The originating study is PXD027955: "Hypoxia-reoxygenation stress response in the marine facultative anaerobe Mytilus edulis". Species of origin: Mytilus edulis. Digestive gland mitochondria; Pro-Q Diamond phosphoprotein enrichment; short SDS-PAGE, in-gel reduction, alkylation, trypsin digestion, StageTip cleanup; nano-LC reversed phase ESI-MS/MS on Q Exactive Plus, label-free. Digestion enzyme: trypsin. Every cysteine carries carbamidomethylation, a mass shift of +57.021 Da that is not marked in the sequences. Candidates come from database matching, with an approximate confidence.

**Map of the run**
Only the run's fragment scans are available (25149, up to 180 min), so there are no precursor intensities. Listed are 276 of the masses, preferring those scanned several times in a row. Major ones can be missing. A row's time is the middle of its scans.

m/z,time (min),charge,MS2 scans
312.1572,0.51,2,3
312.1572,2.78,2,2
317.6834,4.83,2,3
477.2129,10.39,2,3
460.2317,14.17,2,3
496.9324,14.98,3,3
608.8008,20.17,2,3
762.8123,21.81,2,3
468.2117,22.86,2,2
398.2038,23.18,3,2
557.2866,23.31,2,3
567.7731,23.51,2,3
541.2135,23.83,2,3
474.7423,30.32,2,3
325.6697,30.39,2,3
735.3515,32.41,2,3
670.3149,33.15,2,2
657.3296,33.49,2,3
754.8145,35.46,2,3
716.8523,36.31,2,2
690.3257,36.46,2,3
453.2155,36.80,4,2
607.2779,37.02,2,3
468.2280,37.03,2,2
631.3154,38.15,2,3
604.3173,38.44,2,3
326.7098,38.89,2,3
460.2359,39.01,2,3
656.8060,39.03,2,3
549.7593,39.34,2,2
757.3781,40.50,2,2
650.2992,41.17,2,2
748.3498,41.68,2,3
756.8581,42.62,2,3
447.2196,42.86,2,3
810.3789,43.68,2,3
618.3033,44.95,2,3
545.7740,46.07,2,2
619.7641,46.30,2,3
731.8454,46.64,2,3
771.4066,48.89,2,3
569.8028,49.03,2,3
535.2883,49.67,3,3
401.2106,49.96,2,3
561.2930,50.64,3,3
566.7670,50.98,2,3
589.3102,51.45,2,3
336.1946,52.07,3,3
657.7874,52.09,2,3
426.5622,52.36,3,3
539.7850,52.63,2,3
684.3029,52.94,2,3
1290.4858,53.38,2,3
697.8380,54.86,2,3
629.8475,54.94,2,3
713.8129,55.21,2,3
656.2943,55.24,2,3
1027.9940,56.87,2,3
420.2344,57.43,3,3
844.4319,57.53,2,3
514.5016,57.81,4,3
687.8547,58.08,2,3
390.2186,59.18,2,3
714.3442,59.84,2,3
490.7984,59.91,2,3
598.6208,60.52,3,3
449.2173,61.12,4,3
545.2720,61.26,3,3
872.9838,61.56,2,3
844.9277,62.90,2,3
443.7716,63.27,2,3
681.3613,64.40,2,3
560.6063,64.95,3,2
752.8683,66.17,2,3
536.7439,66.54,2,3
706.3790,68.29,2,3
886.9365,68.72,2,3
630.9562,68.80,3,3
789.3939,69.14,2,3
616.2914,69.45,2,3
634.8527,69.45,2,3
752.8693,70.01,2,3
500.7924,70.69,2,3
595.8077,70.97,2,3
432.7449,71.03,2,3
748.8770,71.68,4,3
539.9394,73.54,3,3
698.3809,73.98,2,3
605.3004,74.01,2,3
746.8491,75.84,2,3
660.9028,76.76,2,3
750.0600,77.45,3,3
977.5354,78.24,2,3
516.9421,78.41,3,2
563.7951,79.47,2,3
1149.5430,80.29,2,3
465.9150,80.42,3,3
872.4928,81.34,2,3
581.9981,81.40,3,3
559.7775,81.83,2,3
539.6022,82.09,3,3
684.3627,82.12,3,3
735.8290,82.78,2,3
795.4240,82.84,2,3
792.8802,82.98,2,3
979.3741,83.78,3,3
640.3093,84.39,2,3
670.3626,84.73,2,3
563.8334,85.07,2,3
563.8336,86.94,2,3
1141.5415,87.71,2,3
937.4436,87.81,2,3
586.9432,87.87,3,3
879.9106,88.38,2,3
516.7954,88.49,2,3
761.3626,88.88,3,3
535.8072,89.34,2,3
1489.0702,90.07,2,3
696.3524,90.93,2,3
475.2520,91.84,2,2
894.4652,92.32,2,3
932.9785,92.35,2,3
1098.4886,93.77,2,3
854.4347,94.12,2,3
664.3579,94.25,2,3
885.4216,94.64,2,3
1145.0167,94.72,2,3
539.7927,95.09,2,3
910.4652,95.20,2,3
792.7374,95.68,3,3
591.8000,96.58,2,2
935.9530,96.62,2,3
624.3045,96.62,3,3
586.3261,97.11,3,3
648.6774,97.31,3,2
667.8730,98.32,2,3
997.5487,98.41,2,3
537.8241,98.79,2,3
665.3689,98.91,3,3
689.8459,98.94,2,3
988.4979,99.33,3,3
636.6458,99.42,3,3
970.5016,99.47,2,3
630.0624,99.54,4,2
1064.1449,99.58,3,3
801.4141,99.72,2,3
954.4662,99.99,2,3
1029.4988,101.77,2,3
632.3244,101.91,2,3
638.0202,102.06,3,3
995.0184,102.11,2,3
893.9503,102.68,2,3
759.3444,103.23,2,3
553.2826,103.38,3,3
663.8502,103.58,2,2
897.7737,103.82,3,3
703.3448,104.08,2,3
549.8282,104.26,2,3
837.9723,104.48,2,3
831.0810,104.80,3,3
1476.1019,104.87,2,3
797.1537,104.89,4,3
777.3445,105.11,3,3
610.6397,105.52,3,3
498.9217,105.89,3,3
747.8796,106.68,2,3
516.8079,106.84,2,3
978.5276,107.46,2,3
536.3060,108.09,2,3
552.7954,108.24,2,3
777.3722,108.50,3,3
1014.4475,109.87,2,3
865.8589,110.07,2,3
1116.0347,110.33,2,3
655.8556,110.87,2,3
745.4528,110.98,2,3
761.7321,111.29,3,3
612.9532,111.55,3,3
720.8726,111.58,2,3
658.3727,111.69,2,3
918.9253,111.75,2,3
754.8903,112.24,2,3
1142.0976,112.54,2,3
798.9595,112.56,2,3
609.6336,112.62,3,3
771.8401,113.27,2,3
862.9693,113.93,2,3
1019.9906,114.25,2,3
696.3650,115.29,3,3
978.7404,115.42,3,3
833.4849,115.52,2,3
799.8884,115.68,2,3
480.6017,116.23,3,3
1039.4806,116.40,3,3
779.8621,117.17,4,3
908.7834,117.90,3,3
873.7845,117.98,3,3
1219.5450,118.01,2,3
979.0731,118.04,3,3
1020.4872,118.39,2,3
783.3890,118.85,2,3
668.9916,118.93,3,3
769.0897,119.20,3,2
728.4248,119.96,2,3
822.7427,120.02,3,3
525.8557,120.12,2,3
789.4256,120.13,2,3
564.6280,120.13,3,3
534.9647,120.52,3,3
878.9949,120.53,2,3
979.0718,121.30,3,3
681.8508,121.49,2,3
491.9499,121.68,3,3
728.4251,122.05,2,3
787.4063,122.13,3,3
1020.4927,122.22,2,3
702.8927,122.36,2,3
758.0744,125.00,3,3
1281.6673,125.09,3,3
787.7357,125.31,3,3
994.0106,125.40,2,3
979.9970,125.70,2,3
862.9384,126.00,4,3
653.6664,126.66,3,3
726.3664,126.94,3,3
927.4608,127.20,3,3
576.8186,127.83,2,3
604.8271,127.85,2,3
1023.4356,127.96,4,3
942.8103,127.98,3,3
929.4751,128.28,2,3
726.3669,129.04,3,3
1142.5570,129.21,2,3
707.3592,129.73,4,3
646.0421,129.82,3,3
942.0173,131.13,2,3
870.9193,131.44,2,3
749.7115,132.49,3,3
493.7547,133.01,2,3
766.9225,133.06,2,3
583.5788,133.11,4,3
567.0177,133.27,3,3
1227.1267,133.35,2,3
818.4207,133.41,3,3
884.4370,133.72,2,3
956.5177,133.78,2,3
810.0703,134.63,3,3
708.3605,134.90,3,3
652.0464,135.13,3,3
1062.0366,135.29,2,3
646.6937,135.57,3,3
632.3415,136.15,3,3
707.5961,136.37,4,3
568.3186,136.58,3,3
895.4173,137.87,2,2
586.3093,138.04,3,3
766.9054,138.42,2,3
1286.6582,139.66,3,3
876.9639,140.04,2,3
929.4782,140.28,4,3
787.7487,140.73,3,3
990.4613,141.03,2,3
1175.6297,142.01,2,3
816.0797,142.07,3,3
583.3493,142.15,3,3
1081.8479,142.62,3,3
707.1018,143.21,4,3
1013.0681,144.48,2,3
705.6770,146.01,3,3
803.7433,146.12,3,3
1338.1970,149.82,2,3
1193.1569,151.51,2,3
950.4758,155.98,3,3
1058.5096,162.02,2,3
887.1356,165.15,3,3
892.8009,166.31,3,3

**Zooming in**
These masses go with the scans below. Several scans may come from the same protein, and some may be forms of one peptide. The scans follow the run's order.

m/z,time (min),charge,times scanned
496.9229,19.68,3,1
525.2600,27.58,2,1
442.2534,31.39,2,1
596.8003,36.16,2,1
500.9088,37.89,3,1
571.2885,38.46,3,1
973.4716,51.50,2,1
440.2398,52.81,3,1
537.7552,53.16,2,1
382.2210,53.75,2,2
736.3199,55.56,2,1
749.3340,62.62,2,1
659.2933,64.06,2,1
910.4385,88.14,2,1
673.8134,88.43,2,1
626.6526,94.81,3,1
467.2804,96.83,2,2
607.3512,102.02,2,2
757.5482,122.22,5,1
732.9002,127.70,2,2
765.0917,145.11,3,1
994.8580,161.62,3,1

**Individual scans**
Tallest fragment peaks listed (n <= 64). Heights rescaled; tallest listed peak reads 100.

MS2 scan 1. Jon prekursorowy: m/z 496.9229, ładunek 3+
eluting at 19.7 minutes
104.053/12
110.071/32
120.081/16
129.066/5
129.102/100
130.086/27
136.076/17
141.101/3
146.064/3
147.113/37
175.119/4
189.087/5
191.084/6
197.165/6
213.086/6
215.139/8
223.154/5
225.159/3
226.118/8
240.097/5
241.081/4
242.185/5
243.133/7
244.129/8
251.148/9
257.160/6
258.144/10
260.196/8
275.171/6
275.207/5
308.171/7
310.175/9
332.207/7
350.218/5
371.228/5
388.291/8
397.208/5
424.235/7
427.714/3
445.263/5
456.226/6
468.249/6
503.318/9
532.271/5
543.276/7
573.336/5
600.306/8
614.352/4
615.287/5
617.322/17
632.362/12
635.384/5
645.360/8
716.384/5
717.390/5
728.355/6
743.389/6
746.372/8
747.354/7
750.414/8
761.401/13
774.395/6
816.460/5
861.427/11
What it could be:
#1 KLEGDGQEEDKIK, 99%
Source protein: SUGT1 (MEDL_30194, A0A8S3S513)
Marked peaks: y1 at 147.113, y2 at 260.196, y3 at 388.291, y4 at 503.318, y5 at 632.362, y6 at 761.401, b2 at 242.185, b3 at 371.228, b5 at 543.276, b7 at 728.355, b11++ at 615.287, y1-H2O at 129.102, y1-NH3 at 130.086, y5-H2O at 614.352, y5-NH3++ at 308.171, y6-H2O at 743.389, b2-NH3 at 225.159

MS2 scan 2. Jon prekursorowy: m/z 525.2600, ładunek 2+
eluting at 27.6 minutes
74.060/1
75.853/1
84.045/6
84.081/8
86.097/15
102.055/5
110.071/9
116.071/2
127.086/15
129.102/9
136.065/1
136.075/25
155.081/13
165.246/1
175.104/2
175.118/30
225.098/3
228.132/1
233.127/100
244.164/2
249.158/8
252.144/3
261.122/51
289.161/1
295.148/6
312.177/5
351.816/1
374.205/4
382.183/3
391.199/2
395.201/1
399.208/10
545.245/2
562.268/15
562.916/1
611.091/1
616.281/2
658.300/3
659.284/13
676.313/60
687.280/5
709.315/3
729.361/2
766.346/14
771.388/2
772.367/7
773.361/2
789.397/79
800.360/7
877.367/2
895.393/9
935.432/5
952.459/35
What it could be:
#1 PYINYSHR, 99%
Source protein: Galectin domain-containing protein (MEDL_66897, A0A8S3VNS3)
Marked peaks: y1 at 175.118, y2 at 312.177, y3 at 399.208, y4 at 562.268, y5 at 676.313, y6 at 789.397, y6++ at 395.201, y7 at 952.459, b2 at 261.122, b3 at 374.205, y2-NH3 at 295.148, y3-NH3 at 382.183, y4-NH3 at 545.245, y5-H2O at 658.300, y5-NH3 at 659.284, y6-H2O at 771.388, y6-NH3 at 772.367, y7-NH3 at 935.432, a2 at 233.127, int(SH) at 225.098, int(IN) at 228.132, int(YIN) at 391.199, immonium L/I at 86.097, immonium H at 110.071, immonium Y at 136.075

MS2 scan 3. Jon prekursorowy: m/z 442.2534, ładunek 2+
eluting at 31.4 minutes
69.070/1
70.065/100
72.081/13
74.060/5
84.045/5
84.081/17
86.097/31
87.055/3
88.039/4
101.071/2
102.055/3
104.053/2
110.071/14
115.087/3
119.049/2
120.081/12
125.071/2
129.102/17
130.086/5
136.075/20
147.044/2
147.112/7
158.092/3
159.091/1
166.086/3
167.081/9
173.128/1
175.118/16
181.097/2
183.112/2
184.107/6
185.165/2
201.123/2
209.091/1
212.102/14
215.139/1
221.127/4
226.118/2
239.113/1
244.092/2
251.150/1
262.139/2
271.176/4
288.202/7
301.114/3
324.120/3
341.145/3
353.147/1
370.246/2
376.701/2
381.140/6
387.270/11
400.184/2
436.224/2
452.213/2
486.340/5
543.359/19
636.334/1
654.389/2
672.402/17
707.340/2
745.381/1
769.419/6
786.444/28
What it could be:
#1 PNEGVVIR, 99%
Source protein: Galectin domain-containing protein (MEDL_66897, A0A8S3VNS3)
Marked peaks: y1 at 175.118, y2 at 288.202, y3 at 387.270, y4 at 486.340, y5 at 543.359, y6 at 672.402, y7 at 786.444, b2 at 212.102, b3 at 341.145, y1-NH3 at 158.092, y2-NH3 at 271.176, y3-NH3 at 370.246, y6-H2O at 654.389, y7-NH3 at 769.419, b3-NH3 at 324.120, b4-NH3 at 381.140, a2 at 184.107, int(NE) at 244.092, int(NEG) at 301.114, int(NEGV) at 400.184, immonium P at 70.065, immonium V at 72.081, immonium E-H2O at 84.045, immonium L/I at 86.097, immonium N at 87.055, immonium E at 102.055

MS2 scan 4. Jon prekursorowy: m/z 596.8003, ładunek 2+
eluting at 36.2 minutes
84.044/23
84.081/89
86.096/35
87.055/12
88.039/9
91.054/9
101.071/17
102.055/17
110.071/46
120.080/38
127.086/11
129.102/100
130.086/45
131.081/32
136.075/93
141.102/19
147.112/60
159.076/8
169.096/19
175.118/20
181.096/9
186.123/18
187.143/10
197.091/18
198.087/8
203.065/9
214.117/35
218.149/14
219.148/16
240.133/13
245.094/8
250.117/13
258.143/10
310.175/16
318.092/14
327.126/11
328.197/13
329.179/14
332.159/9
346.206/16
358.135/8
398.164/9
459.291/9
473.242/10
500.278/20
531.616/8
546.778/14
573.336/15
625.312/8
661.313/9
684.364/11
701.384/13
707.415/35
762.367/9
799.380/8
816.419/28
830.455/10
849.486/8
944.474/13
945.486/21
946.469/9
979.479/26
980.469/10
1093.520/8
What it could be:
#1 VNYDQNIQAK, 99%
Source protein: non-specific serine/threonine protein kinase (MEDL_58966, A0A8S3UKW2)
Marked peaks: y1 at 147.112, y2 at 218.149, y3 at 346.206, y4 at 459.291, y5 at 573.336, y6 at 701.384, y7 at 816.419, y8 at 979.479, y9 at 1093.520, b2 at 214.117, y1-H2O at 129.102, y1-NH3 at 130.086, y3-H2O at 328.197, y3-NH3 at 329.179, y6-NH3 at 684.364, y7-NH3 at 799.380, b2-NH3 at 197.091, a2 at 186.123, int(DQN) at 358.135, immonium Q-NH3 at 84.044, immonium K-NH3 at 84.081, immonium L/I at 86.096, immonium N at 87.055, immonium D at 88.039, immonium Q at 101.071, immonium Y at 136.075

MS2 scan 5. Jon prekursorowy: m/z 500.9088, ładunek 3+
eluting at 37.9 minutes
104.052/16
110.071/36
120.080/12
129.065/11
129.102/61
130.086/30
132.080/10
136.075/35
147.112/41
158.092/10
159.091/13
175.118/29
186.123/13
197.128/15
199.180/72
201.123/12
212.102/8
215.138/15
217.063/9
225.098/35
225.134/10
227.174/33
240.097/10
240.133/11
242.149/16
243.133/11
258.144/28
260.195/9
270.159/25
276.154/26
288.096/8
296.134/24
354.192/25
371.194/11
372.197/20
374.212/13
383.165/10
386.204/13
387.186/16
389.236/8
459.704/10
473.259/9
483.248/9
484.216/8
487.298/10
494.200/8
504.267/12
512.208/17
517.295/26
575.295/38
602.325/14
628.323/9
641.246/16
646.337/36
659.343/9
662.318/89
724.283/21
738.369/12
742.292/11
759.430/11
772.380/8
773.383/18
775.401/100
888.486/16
What it could be:
#1 SHASEETLELQEK, 99%
Source protein: non-specific serine/threonine protein kinase (MEDL_58966, A0A8S3UKW2)
Marked peaks: y1 at 147.112, y2 at 276.154, y4 at 517.295, y5 at 646.337, b2 at 225.098, b3 at 296.134, b4 at 383.165, b5 at 512.208, b6 at 641.246, b7 at 742.292, y1-H2O at 129.102, y1-NH3 at 130.086, y2-H2O at 258.144, y3-H2O at 386.204, y3-NH3 at 387.186, y5-H2O at 628.323, b5-H2O at 494.200, b7-H2O at 724.283, a5 at 484.216, immonium H at 110.071

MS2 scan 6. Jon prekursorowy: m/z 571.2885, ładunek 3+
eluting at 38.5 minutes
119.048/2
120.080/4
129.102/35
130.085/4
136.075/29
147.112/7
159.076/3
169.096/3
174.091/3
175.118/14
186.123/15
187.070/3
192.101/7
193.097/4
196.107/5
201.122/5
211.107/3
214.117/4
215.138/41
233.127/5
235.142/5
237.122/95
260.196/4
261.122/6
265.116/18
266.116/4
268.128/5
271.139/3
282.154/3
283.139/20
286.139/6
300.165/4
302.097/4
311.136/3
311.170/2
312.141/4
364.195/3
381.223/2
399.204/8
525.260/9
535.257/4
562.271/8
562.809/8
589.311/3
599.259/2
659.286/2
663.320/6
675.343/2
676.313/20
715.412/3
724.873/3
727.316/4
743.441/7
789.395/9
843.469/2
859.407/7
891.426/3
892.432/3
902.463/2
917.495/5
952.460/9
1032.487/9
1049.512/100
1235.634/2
Compared with scan 2, this peptide measures about 662.34 Da heavier. Recurring here: that scan's y1, y3, y4, y5, y6 and y7.
What it could be:
#1 TYVNGKPYINYSHR, 99%
Source protein: Galectin domain-containing protein (MEDL_66897, A0A8S3VNS3)
Marked peaks: y1 at 175.118, y3 at 399.204, y4 at 562.271, y5 at 676.313, y6 at 789.395, y7 at 952.460, y8 at 1049.512, y8++ at 525.260, y9++ at 589.311, b2 at 265.116, y5-NH3 at 659.286, y8-NH3 at 1032.487, a2 at 237.122, int(GK) at 186.123, int(VN) at 214.117, int(PY-CO) at 233.127, int(PY) at 261.122, int(VNG) at 271.139, int(NGK) at 300.165, immonium Y at 136.075

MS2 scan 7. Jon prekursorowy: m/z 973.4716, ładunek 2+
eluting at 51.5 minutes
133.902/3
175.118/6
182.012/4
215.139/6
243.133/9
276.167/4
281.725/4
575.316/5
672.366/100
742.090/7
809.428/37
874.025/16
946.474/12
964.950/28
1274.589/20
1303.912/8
What it could be:
#1 LELTADENNHHPGELTR, 90%
Source protein: TLDc domain-containing protein (MEDL_43653, A0A8S3TBC5)
Marked peaks: y1 at 175.118, y2 at 276.167, y5 at 575.316, y6 at 672.366, y7 at 809.428, y8 at 946.474, b2 at 243.133, b11 at 1274.589, a2 at 215.139, parent-NH3++ at 964.950

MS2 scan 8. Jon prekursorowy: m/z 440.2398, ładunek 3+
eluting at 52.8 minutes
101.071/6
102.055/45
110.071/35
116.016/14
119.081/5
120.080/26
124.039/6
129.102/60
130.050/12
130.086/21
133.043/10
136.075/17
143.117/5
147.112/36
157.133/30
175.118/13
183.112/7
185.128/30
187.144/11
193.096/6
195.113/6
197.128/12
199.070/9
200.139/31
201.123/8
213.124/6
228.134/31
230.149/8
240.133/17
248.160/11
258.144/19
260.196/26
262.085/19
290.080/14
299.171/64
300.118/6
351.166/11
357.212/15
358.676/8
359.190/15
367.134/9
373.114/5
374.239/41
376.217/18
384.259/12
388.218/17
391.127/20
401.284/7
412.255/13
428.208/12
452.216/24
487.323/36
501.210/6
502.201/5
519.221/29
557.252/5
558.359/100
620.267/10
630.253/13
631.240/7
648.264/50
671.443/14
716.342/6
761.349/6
What it could be:
#1 KETCEIAINIK, 99%
Source protein: Galectin domain-containing protein (MEDL_66897, A0A8S3VNS3)
Marked peaks: y1 at 147.112, y2 at 260.196, y3 at 374.239, y4 at 487.323, y5 at 558.359, y6 at 671.443, b2 at 258.144, b3 at 359.190, b4 at 519.221, b5 at 648.264, b6 at 761.349, y1-H2O at 129.102, y1-NH3 at 130.086, y3-NH3 at 357.212, b2-H2O at 240.133, b4-H2O at 501.210, b5-H2O at 630.253, b5-NH3 at 631.240, a2 at 230.149, a5 at 620.267, int(AIN) at 299.171, int(ETC-H2O) at 373.114, int(ETC) at 391.127, int(IAIN) at 412.255, immonium E at 102.055, immonium C(cam) at 133.043

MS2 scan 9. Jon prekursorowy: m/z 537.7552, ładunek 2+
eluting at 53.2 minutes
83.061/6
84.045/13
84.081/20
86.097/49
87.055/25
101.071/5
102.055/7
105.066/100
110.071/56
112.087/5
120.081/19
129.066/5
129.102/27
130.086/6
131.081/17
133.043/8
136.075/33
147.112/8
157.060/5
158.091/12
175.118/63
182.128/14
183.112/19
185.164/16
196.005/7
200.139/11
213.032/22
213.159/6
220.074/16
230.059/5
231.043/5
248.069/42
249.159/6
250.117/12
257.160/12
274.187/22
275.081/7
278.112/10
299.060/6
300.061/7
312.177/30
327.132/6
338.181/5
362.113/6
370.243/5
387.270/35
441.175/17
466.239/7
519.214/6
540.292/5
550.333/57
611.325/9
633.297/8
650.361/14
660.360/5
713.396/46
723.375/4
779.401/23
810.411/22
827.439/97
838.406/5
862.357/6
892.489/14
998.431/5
What it could be:
#1 SCNYYIVR, 99%
Source protein: protein-tyrosine-phosphatase (MEDL_45482, A0A8S3TGL1)
Marked peaks: y1 at 175.118, y2 at 274.187, y3 at 387.270, y4 at 550.333, y5 at 713.396, y6 at 827.439, b2 at 248.069, b3 at 362.113, y1-NH3 at 158.091, y2-NH3 at 257.160, y3-NH3 at 370.243, y6-NH3 at 810.411, b2-H2O at 230.059, a2 at 220.074, int(IV-CO) at 185.164, int(IV) at 213.159, int(NY-CO) at 250.117, int(CN) at 275.081, int(NY) at 278.112, int(YY) at 327.132, int(NYY) at 441.175, immonium L/I at 86.097, immonium N at 87.055, immonium R-NH3 at 112.087, immonium C(cam) at 133.043, immonium Y at 136.075
Another precursor seems to contribute: QVAGSM(ox)KLELAQYR (3+), giving y2 at 338.181, y3 at 466.239, y5 at 650.361, y6 at 779.401, y7 at 892.489

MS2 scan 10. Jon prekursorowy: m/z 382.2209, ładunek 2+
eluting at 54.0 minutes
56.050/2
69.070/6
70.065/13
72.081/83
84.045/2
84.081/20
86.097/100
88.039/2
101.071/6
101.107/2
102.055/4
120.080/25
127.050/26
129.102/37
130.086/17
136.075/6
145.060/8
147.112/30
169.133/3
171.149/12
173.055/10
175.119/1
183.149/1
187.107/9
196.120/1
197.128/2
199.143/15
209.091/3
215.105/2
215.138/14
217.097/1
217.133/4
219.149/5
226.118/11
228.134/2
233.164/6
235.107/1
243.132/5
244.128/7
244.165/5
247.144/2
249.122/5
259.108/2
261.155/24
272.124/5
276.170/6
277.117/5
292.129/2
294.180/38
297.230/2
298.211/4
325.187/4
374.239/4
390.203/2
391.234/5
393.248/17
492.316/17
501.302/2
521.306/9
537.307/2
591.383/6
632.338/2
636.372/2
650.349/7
What it could be:
#1 GDVVVFK, 99%
Source protein: Galectin domain-containing protein (MEDL_66897, A0A8S3VNS3)
Marked peaks: y1 at 147.112, y2 at 294.180, y3 at 393.248, y4 at 492.316, y5 at 591.383, b2 at 173.055, b3 at 272.124, y1-H2O at 129.102, y1-NH3 at 130.086, y2-H2O at 276.170, a2 at 145.060, a3 at 244.128, int(VVV) at 298.211, immonium V at 72.081, immonium K-NH3 at 84.081, immonium D at 88.039, immonium K at 101.107, immonium F at 120.080

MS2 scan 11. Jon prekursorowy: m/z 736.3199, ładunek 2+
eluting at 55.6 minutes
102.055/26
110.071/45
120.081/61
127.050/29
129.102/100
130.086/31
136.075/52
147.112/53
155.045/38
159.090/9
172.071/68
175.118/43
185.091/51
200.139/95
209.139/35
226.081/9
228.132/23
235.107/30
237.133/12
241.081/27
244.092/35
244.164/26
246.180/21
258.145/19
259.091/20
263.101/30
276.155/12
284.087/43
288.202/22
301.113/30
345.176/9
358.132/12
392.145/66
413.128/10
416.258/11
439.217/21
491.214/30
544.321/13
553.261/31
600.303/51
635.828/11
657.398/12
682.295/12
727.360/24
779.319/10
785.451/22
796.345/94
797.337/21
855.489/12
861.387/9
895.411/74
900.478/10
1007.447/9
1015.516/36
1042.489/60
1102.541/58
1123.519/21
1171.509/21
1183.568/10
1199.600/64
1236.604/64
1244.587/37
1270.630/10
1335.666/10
What it could be:
#1 GNEEFVNENYEK, 99%
Source protein: SUGT1 (MEDL_30194, A0A8S3S513)
Marked peaks: y1 at 147.112, y2 at 276.155, y3 at 439.217, y4 at 553.261, y5 at 682.295, y6 at 796.345, y7 at 895.411, y8 at 1042.489, y9 at 1171.509, b2 at 172.071, b3 at 301.113, y1-H2O at 129.102, y1-NH3 at 130.086, y2-H2O at 258.145, y6-NH3 at 779.319, b2-NH3 at 155.045, b3-NH3 at 284.087, b4-NH3 at 413.128, int(NEN) at 358.132, immonium E at 102.055, immonium F at 120.081, immonium Y at 136.075

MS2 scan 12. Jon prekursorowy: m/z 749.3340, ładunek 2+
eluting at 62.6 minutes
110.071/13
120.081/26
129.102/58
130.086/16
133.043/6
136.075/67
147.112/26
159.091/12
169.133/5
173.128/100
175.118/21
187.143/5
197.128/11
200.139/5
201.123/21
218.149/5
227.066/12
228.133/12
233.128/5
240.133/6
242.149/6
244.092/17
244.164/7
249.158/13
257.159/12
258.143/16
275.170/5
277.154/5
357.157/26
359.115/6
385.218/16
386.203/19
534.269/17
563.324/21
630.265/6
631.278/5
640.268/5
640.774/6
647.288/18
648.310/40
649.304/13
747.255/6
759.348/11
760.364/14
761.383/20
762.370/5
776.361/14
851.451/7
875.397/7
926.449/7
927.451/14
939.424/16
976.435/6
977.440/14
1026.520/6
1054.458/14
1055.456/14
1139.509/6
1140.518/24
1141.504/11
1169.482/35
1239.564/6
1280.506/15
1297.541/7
What it could be:
#1 SLQDDYQNMQQK, 99%
Source protein: non-specific serine/threonine protein kinase (MEDL_58966, A0A8S3UKW2)
Marked peaks: y1 at 147.112, y2 at 275.170, y4 at 534.269, y5 at 648.310, y6 at 776.361, y7 at 939.424, y8 at 1054.458, y9 at 1169.482, y10 at 1297.541, b2 at 201.123, y1-H2O at 129.102, y1-NH3 at 130.086, y2-H2O at 257.159, y2-NH3 at 258.143, y3-H2O at 385.218, y3-NH3 at 386.203, y5-NH3 at 631.278, y6-NH3 at 759.348, y10-NH3 at 1280.506, y10-H2O++ at 640.268, a2 at 173.128, int(LQ) at 242.149, int(QD) at 244.092, int(QDD) at 359.115, immonium Y at 136.075, y10-H2O++ isotope at 640.774, y8 isotope at 1055.456

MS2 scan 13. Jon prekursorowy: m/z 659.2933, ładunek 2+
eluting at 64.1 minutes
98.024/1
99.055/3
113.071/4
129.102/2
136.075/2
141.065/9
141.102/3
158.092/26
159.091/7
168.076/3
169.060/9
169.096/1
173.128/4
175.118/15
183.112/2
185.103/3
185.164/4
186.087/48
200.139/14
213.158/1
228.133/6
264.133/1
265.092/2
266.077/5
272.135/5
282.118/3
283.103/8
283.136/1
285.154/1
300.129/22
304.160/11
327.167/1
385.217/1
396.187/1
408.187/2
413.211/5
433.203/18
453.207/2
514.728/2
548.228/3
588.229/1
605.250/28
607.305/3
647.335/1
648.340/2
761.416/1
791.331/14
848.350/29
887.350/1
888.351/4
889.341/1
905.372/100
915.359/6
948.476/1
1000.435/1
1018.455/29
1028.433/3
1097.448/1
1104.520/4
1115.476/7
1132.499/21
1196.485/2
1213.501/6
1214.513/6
What it could be:
#1 NANLGGWGDEER, 99%
Source protein: Galectin domain-containing protein (MEDL_66897, A0A8S3VNS3)
Marked peaks: y1 at 175.118, y2 at 304.160, y3 at 433.203, y4 at 548.228, y5 at 605.250, y6 at 791.331, y7 at 848.350, y8 at 905.372, y9 at 1018.455, y10 at 1132.499, b2 at 186.087, b3 at 300.129, b4 at 413.211, y5-NH3 at 588.229, y8-NH3 at 888.351, y10-NH3 at 1115.476, b2-H2O at 168.076, b2-NH3 at 169.060, b3-H2O at 282.118, b3-NH3 at 283.103, b4-NH3 at 396.187, b5-NH3 at 453.207, a2 at 158.092, a3 at 272.135, a4 at 385.217, int(NL-CO) at 200.139, int(NL) at 228.133, int(NLG) at 285.154, immonium W at 159.091

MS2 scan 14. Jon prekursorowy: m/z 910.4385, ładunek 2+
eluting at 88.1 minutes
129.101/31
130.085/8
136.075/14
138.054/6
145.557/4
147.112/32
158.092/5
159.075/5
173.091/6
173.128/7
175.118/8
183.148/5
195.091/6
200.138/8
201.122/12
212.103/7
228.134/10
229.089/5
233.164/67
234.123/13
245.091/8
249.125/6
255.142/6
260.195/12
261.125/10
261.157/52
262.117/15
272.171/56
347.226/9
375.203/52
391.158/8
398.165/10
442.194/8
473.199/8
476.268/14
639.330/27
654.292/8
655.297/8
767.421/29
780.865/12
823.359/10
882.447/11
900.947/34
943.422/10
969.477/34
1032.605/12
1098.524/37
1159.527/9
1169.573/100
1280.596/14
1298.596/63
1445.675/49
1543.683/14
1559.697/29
What it could be:
#1 FLNFEAESDKYESIK, 99%
Source protein: Zinc finger FYVE domain-containing protein 21 (MEDL_39114, A0A8S3SX17)
Marked peaks: y1 at 147.112, y2 at 260.195, y3 at 347.226, y4 at 476.268, y5 at 639.330, y6 at 767.421, y7 at 882.447, y8 at 969.477, y9 at 1098.524, y10 at 1169.573, y11 at 1298.596, y12 at 1445.675, y13 at 1559.697, b2 at 261.157, b3 at 375.203, y1-H2O at 129.101, y1-NH3 at 130.085, y11-H2O at 1280.596, a2 at 233.164, int(SI-CO) at 173.128, int(LN-CO) at 200.138, int(SI) at 201.122, int(LN) at 228.134, int(NF-CO) at 234.123, int(NF) at 262.117, int(NFE) at 391.158, immonium Y at 136.075

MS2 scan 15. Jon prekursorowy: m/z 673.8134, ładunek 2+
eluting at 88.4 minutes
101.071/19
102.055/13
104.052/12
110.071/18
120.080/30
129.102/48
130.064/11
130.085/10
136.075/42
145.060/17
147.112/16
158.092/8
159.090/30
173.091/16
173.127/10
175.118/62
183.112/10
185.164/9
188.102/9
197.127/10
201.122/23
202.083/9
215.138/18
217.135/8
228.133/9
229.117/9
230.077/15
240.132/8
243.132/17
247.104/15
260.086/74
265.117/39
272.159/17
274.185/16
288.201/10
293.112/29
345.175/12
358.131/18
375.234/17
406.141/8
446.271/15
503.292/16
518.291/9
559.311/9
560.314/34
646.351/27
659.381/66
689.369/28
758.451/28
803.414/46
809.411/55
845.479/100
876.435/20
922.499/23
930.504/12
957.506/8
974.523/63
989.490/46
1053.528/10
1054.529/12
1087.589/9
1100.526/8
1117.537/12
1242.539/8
What it could be:
#1 NDQWNWQSIR, 99%
Source protein: non-specific serine/threonine protein kinase (MEDL_58966, A0A8S3UKW2)
Marked peaks: y1 at 175.118, y2 at 288.201, y3 at 375.234, y4 at 503.292, y5 at 689.369, y6 at 803.414, y7 at 989.490, y8 at 1117.537, b2 at 230.077, b3 at 358.131, y1-NH3 at 158.092, y8-NH3 at 1100.526, a2 at 202.083, immonium Q at 101.071, immonium W at 159.090
Another precursor seems to contribute: SGDLESVVNGTIR (2+), giving b2 at 145.060, b3 at 260.086, y4 at 446.271, y5 at 560.314, y6 at 659.381, y7 at 758.451, y8 at 845.479, y9 at 974.523

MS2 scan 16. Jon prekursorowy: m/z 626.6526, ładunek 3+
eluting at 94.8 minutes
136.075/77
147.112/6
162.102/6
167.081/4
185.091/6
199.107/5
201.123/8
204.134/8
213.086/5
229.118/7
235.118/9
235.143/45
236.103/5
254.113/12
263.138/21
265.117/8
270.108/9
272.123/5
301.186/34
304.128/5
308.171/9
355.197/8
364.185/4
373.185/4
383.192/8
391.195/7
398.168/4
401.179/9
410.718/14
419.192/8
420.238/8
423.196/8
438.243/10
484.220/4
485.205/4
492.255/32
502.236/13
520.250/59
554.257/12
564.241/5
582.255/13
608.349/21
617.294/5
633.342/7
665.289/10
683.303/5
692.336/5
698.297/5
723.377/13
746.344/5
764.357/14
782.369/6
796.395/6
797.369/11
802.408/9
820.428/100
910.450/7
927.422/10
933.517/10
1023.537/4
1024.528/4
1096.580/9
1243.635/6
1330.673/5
What it could be:
#1 VYTPSSFYIPN(deam)GLHPGK, 99%
Source protein: a variant or close relative of Galectin domain-containing protein (MEDL_66897, A0A8S3VNS3)
Marked peaks: y1 at 147.112, y2 at 204.134, y3 at 301.186, y4 at 438.243, y6 at 608.349, y7 at 723.377, y8 at 820.428, y8++ at 410.718, y9 at 933.517, y10 at 1096.580, y11 at 1243.635, y12 at 1330.673, b2 at 263.138, b3 at 364.185, b7 at 782.369, b6-H2O at 617.294, b7-H2O at 764.357, b8-H2O at 927.422, a2 at 235.143, int(PS-H2O) at 167.081, int(PS) at 185.091, int(TP) at 199.107, int(PN(deam)) at 213.086, int(HP) at 235.118, int(PSS-H2O) at 254.113, int(YT) at 265.117, int(PN(deam)G) at 270.108, int(PSS) at 272.123, int(GLH) at 308.171, int(IPN(deam)G) at 383.192, int(SFY) at 398.168, int(PSSF) at 419.192, int(N(deam)GLH) at 423.196, int(SSFY) at 485.205, int(PN(deam)GLH) at 520.250, int(PSSFY) at 582.255, immonium Y at 136.075

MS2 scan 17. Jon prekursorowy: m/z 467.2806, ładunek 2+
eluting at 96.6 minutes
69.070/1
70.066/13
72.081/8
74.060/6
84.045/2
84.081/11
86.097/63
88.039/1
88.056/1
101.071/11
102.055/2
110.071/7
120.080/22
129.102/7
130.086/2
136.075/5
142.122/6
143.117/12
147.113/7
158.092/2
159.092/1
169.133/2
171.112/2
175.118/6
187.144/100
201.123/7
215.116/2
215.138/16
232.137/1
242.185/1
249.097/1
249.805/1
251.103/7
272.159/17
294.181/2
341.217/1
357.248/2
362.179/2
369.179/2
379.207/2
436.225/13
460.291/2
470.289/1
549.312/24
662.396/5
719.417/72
What it could be:
#1 TIGILGFGR, 99%
Source protein: Glyoxylate reductase/hydroxypyruvate reductase (MEDL_9435, A0A8S3QIS5)
Marked peaks: y1 at 175.118, y2 at 232.137, y3 at 379.207, y4 at 436.225, y5 at 549.312, y6 at 662.396, y7 at 719.417, b2 at 215.138, b3 at 272.159, y1-NH3 at 158.092, y2-NH3 at 215.116, y3-NH3 at 362.179, a1 at 74.060, a2 at 187.144, int(IG-CO) at 143.117, int(IG) at 171.112, int(GILG) at 341.217, immonium L/I at 86.097, immonium F at 120.080

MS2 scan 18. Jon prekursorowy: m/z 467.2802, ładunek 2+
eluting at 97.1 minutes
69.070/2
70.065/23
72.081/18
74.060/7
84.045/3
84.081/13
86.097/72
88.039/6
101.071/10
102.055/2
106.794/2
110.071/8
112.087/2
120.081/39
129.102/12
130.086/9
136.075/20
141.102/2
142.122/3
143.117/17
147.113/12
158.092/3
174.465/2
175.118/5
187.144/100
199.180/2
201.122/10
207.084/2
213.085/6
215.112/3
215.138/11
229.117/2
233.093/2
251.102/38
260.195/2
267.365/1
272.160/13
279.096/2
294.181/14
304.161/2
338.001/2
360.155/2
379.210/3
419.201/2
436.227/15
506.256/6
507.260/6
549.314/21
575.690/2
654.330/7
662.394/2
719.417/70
The same precursor as scan 17. Recurring here: scan 17's b2, b3, y1, y3, y4, y5, y6 and y7.
What it could be:
#1 TIGILGFGR, 99%
Source protein: Glyoxylate reductase/hydroxypyruvate reductase (MEDL_9435, A0A8S3QIS5)
Marked peaks: y1 at 175.118, y3 at 379.210, y4 at 436.227, y5 at 549.314, y6 at 662.394, y7 at 719.417, b2 at 215.138, b3 at 272.160, y1-NH3 at 158.092, y2-NH3 at 215.112, y4-NH3 at 419.201, a1 at 74.060, a2 at 187.144, immonium L/I at 86.097, immonium R-NH3 at 112.087, immonium F at 120.081

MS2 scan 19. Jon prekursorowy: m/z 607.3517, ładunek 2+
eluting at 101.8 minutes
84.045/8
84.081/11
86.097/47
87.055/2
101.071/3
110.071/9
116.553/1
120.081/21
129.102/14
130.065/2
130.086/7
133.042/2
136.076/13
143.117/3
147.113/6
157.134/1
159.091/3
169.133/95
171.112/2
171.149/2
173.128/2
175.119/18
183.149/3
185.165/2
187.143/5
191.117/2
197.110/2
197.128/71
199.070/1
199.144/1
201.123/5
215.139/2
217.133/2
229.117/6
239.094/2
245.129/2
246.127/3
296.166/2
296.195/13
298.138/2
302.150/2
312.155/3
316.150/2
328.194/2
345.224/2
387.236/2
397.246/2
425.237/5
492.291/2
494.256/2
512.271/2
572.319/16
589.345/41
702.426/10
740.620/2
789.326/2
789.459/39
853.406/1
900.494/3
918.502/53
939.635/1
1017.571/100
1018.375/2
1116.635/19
What it could be:
#1 PVVESLPFGLR, 99%
Source protein: Galectin domain-containing protein (MEDL_66897, A0A8S3VNS3)
Marked peaks: y1 at 175.119, y3 at 345.224, y4 at 492.291, y5 at 589.345, y6 at 702.426, y7 at 789.459, y8 at 918.502, y9 at 1017.571, y10 at 1116.635, b2 at 197.128, b3 at 296.195, b4 at 425.237, b5 at 512.271, y3-NH3 at 328.194, y5-NH3 at 572.319, y8-H2O at 900.494, b5-H2O at 494.256, a2 at 169.133, a4 at 397.246, int(GL-CO) at 143.117, int(GL) at 171.112, int(VV-CO) at 171.149, int(SL-CO) at 173.128, int(VV) at 199.144, int(SL) at 201.123, int(PF-CO) at 217.133, int(VE) at 229.117, int(PF) at 245.129, int(VES-H2O) at 298.138, int(PFG) at 302.150, int(VES) at 316.150, immonium E-H2O at 84.045, immonium L/I at 86.097, immonium F at 120.081

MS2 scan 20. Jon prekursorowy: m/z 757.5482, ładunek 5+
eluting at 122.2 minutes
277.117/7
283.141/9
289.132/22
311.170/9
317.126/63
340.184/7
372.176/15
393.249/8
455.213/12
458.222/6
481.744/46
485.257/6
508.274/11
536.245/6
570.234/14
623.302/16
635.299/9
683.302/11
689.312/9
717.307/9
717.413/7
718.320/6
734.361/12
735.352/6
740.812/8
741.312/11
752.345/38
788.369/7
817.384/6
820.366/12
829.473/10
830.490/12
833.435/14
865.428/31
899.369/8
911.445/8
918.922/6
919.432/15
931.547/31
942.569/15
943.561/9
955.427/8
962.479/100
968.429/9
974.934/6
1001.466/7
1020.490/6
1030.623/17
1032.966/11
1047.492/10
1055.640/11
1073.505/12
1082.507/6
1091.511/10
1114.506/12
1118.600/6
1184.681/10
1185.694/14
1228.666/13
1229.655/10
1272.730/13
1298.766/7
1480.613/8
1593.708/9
What it could be:
#1 CGVPDVSHFHVQGN(deam)M(ox)DIKDVEYFEPLEDDFVK at M+1, 40%
#2 CGVPDVSHFHVQGNM(ox)DIKDVEYFEPLEDDFVK at M+2, 35%
#3 CGVPDVSHFHVQ(deam)GNM(ox)DIKDVEYFEPLEDDFVK at M+1, 10%
Deamidation and a 13C precursor both add about 1 Da.
Source protein: Galectin domain-containing protein (MEDL_66897, A0A8S3VNS3)
Marked peaks for the first candidate: y3 at 393.249, y4 at 508.274, y5 at 623.302, y6 at 752.345, y7 at 865.428, y8 at 962.479, y8++ at 481.744, y9 at 1091.511, b3 at 317.126, b12+++ at 455.213, b16++ at 899.369, y9-H2O at 1073.505, a3 at 289.132, int(FE) at 277.117, int(EPL) at 340.184, int(PDVSH) at 536.245, int(PLEDDF) at 717.307

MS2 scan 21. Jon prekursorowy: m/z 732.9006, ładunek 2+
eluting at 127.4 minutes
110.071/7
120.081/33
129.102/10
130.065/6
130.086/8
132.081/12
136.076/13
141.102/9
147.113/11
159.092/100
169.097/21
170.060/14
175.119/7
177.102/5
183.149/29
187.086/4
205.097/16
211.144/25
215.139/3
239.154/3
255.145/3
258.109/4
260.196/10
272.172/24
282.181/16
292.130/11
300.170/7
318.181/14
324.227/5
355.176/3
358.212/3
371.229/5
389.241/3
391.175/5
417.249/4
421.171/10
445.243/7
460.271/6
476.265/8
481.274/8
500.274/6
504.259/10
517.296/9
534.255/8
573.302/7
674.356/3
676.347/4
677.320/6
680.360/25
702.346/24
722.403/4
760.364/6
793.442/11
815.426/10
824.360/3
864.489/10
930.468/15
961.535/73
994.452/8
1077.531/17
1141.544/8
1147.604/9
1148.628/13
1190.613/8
What it could be:
#1 FGIWPAIYQEIK, 99%
Source protein: protein-tyrosine-phosphatase (MEDL_45482, A0A8S3TGL1)
Marked peaks: y1 at 147.113, y2 at 260.196, y3 at 389.241, y4 at 517.296, y5 at 680.360, y6 at 793.442, y7 at 864.489, y8 at 961.535, y8++ at 481.274, y9 at 1147.604, b2 at 205.097, b3 at 318.181, b4 at 504.259, y1-H2O at 129.102, y1-NH3 at 130.086, y3-H2O at 371.229, y4-NH3 at 500.274, b2-H2O at 187.086, b3-H2O at 300.170, a2 at 177.102, a4 at 476.265, int(PA-CO) at 141.102, int(PA) at 169.097, int(QE) at 258.109, int(PAI) at 282.181, int(YQ) at 292.130, int(WPA) at 355.176, int(YQE) at 421.171, int(PAIY) at 445.243, int(IYQE) at 534.255, int(PAIYQ) at 573.302, int(PAIYQE) at 702.346, immonium F at 120.081, immonium Y at 136.076, immonium W at 159.092

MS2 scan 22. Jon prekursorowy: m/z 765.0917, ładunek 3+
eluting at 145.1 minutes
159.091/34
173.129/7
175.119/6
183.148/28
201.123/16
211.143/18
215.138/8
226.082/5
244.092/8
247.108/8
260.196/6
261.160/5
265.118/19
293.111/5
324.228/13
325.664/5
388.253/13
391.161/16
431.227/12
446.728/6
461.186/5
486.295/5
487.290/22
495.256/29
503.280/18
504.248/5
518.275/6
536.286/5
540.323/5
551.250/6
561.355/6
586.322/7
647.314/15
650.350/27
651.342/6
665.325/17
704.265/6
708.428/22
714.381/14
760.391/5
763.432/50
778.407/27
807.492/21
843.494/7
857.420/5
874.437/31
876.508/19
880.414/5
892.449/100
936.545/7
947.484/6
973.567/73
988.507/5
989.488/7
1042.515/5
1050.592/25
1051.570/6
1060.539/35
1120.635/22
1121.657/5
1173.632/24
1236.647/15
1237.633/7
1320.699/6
What it could be:
#1 ELVGHELNPALFPILFDQIK, 99%
Source protein: Neurofibromin (MEDL_53155, A0A8S3UA92)
Marked peaks: y2 at 260.196, y3 at 388.253, y4 at 503.280, y5 at 650.350, y6 at 763.432, y7 at 876.508, y8 at 973.567, y8++ at 487.290, y9 at 1120.635, b5 at 536.286, b6 at 665.325, b7 at 778.407, b8 at 892.449, b8++ at 446.728, b9++ at 495.256, b10 at 1060.539, b11 at 1173.632, b12 at 1320.699, b5-H2O at 518.275, b6-H2O at 647.314, b7-H2O at 760.391, b8-H2O at 874.437, b10-H2O at 1042.515, a2 at 215.138, int(PI-CO) at 183.148, int(PI) at 211.143, int(DQ) at 244.092, int(LF) at 261.160, int(PIL) at 324.228, int(FDQ) at 391.161, int(LFDQ) at 504.248, int(PILFD) at 586.322, int(PILFDQ) at 714.381

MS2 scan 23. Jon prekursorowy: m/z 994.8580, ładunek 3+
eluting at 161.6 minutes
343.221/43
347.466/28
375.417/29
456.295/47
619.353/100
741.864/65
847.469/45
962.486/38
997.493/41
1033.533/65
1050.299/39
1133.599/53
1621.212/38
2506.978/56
What it could be:
#1 NPNSELNINSLLDGLAALVADLDYPAIR at M+1, 50%
Source protein: non-specific serine/threonine protein kinase (MEDL_58966, A0A8S3UKW2), if the peptide is right
Marked peaks: y4 at 456.295, y5 at 619.353, y7 at 847.469, y8 at 962.486, y9 at 1033.533

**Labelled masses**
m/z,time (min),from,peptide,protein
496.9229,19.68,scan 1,KLEGDGQEEDKIK,SUGT1 (A0A8S3S513)
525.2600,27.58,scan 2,PYINYSHR,Galectin domain-containing protein (A0A8S3VNS3)
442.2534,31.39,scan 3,PNEGVVIR,Galectin domain-containing protein (A0A8S3VNS3)
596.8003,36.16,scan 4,VNYDQNIQAK,non-specific serine/threonine protein kinase (A0A8S3UKW2)
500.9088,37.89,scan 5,SHASEETLELQEK,non-specific serine/threonine protein kinase (A0A8S3UKW2)
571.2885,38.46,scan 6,TYVNGKPYINYSHR,Galectin domain-containing protein (A0A8S3VNS3)
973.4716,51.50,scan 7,LELTADENNHHPGELTR,TLDc domain-containing protein (A0A8S3TBC5)
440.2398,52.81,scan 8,KETCEIAINIK,Galectin domain-containing protein (A0A8S3VNS3)
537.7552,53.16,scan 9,SCNYYIVR,protein-tyrosine-phosphatase (A0A8S3TGL1)
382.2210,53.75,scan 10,GDVVVFK,Galectin domain-containing protein (A0A8S3VNS3)
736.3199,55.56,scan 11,GNEEFVNENYEK,SUGT1 (A0A8S3S513)
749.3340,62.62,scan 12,SLQDDYQNMQQK,non-specific serine/threonine protein kinase (A0A8S3UKW2)
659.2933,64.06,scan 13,NANLGGWGDEER,Galectin domain-containing protein (A0A8S3VNS3)
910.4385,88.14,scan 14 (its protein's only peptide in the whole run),FLNFEAESDKYESIK,Zinc finger FYVE domain-containing protein 21 (A0A8S3SX17) (rests on one peptide)
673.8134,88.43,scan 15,NDQWNWQSIR,non-specific serine/threonine protein kinase (A0A8S3UKW2)
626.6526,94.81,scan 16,VYTPSSFYIPN(deam)GLHPGK,a variant or close relative of Galectin domain-containing protein (A0A8S3VNS3)
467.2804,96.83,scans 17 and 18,TIGILGFGR,Glyoxylate reductase/hydroxypyruvate reductase (A0A8S3QIS5)
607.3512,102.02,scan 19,PVVESLPFGLR,Galectin domain-containing protein (A0A8S3VNS3)
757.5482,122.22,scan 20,CGVPDVSHFHVQGN(deam)M(ox)DIKDVEYFEPLEDDFVK at M+1 (uncertain),Galectin domain-containing protein (A0A8S3VNS3)
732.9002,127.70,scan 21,FGIWPAIYQEIK,protein-tyrosine-phosphatase (A0A8S3TGL1)
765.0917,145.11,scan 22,ELVGHELNPALFPILFDQIK,Neurofibromin (A0A8S3UA92)
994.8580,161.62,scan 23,NPNSELNINSLLDGLAALVADLDYPAIR at M+1 (uncertain),"non-specific serine/threonine protein kinase (A0A8S3UKW2), if the peptide is right"

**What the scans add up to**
- Scans 1 and 11: 2 peptides of SUGT1 (MEDL_30194, A0A8S3S513). These scans cover residues 9-20 and 243-255 of its 359 residues.
- Scans 2, 3, 6, 8, 10, 13, 16, 19 and 20: 9 peptides of Galectin domain-containing protein (MEDL_66897, A0A8S3VNS3) or of its close relatives.
- Scans 4, 5, 12 and 15: 4 peptides of non-specific serine/threonine protein kinase (MEDL_58966, A0A8S3UKW2). These scans cover residues 314-323, 577-589, 937-948 and 1234-1243 of its 1312 residues. Scan 23 may belong here too.
- Scans 9 and 21: 2 peptides of protein-tyrosine-phosphatase (MEDL_45482, A0A8S3TGL1). These scans cover residues 15-26 and 161-168 of its 432 residues.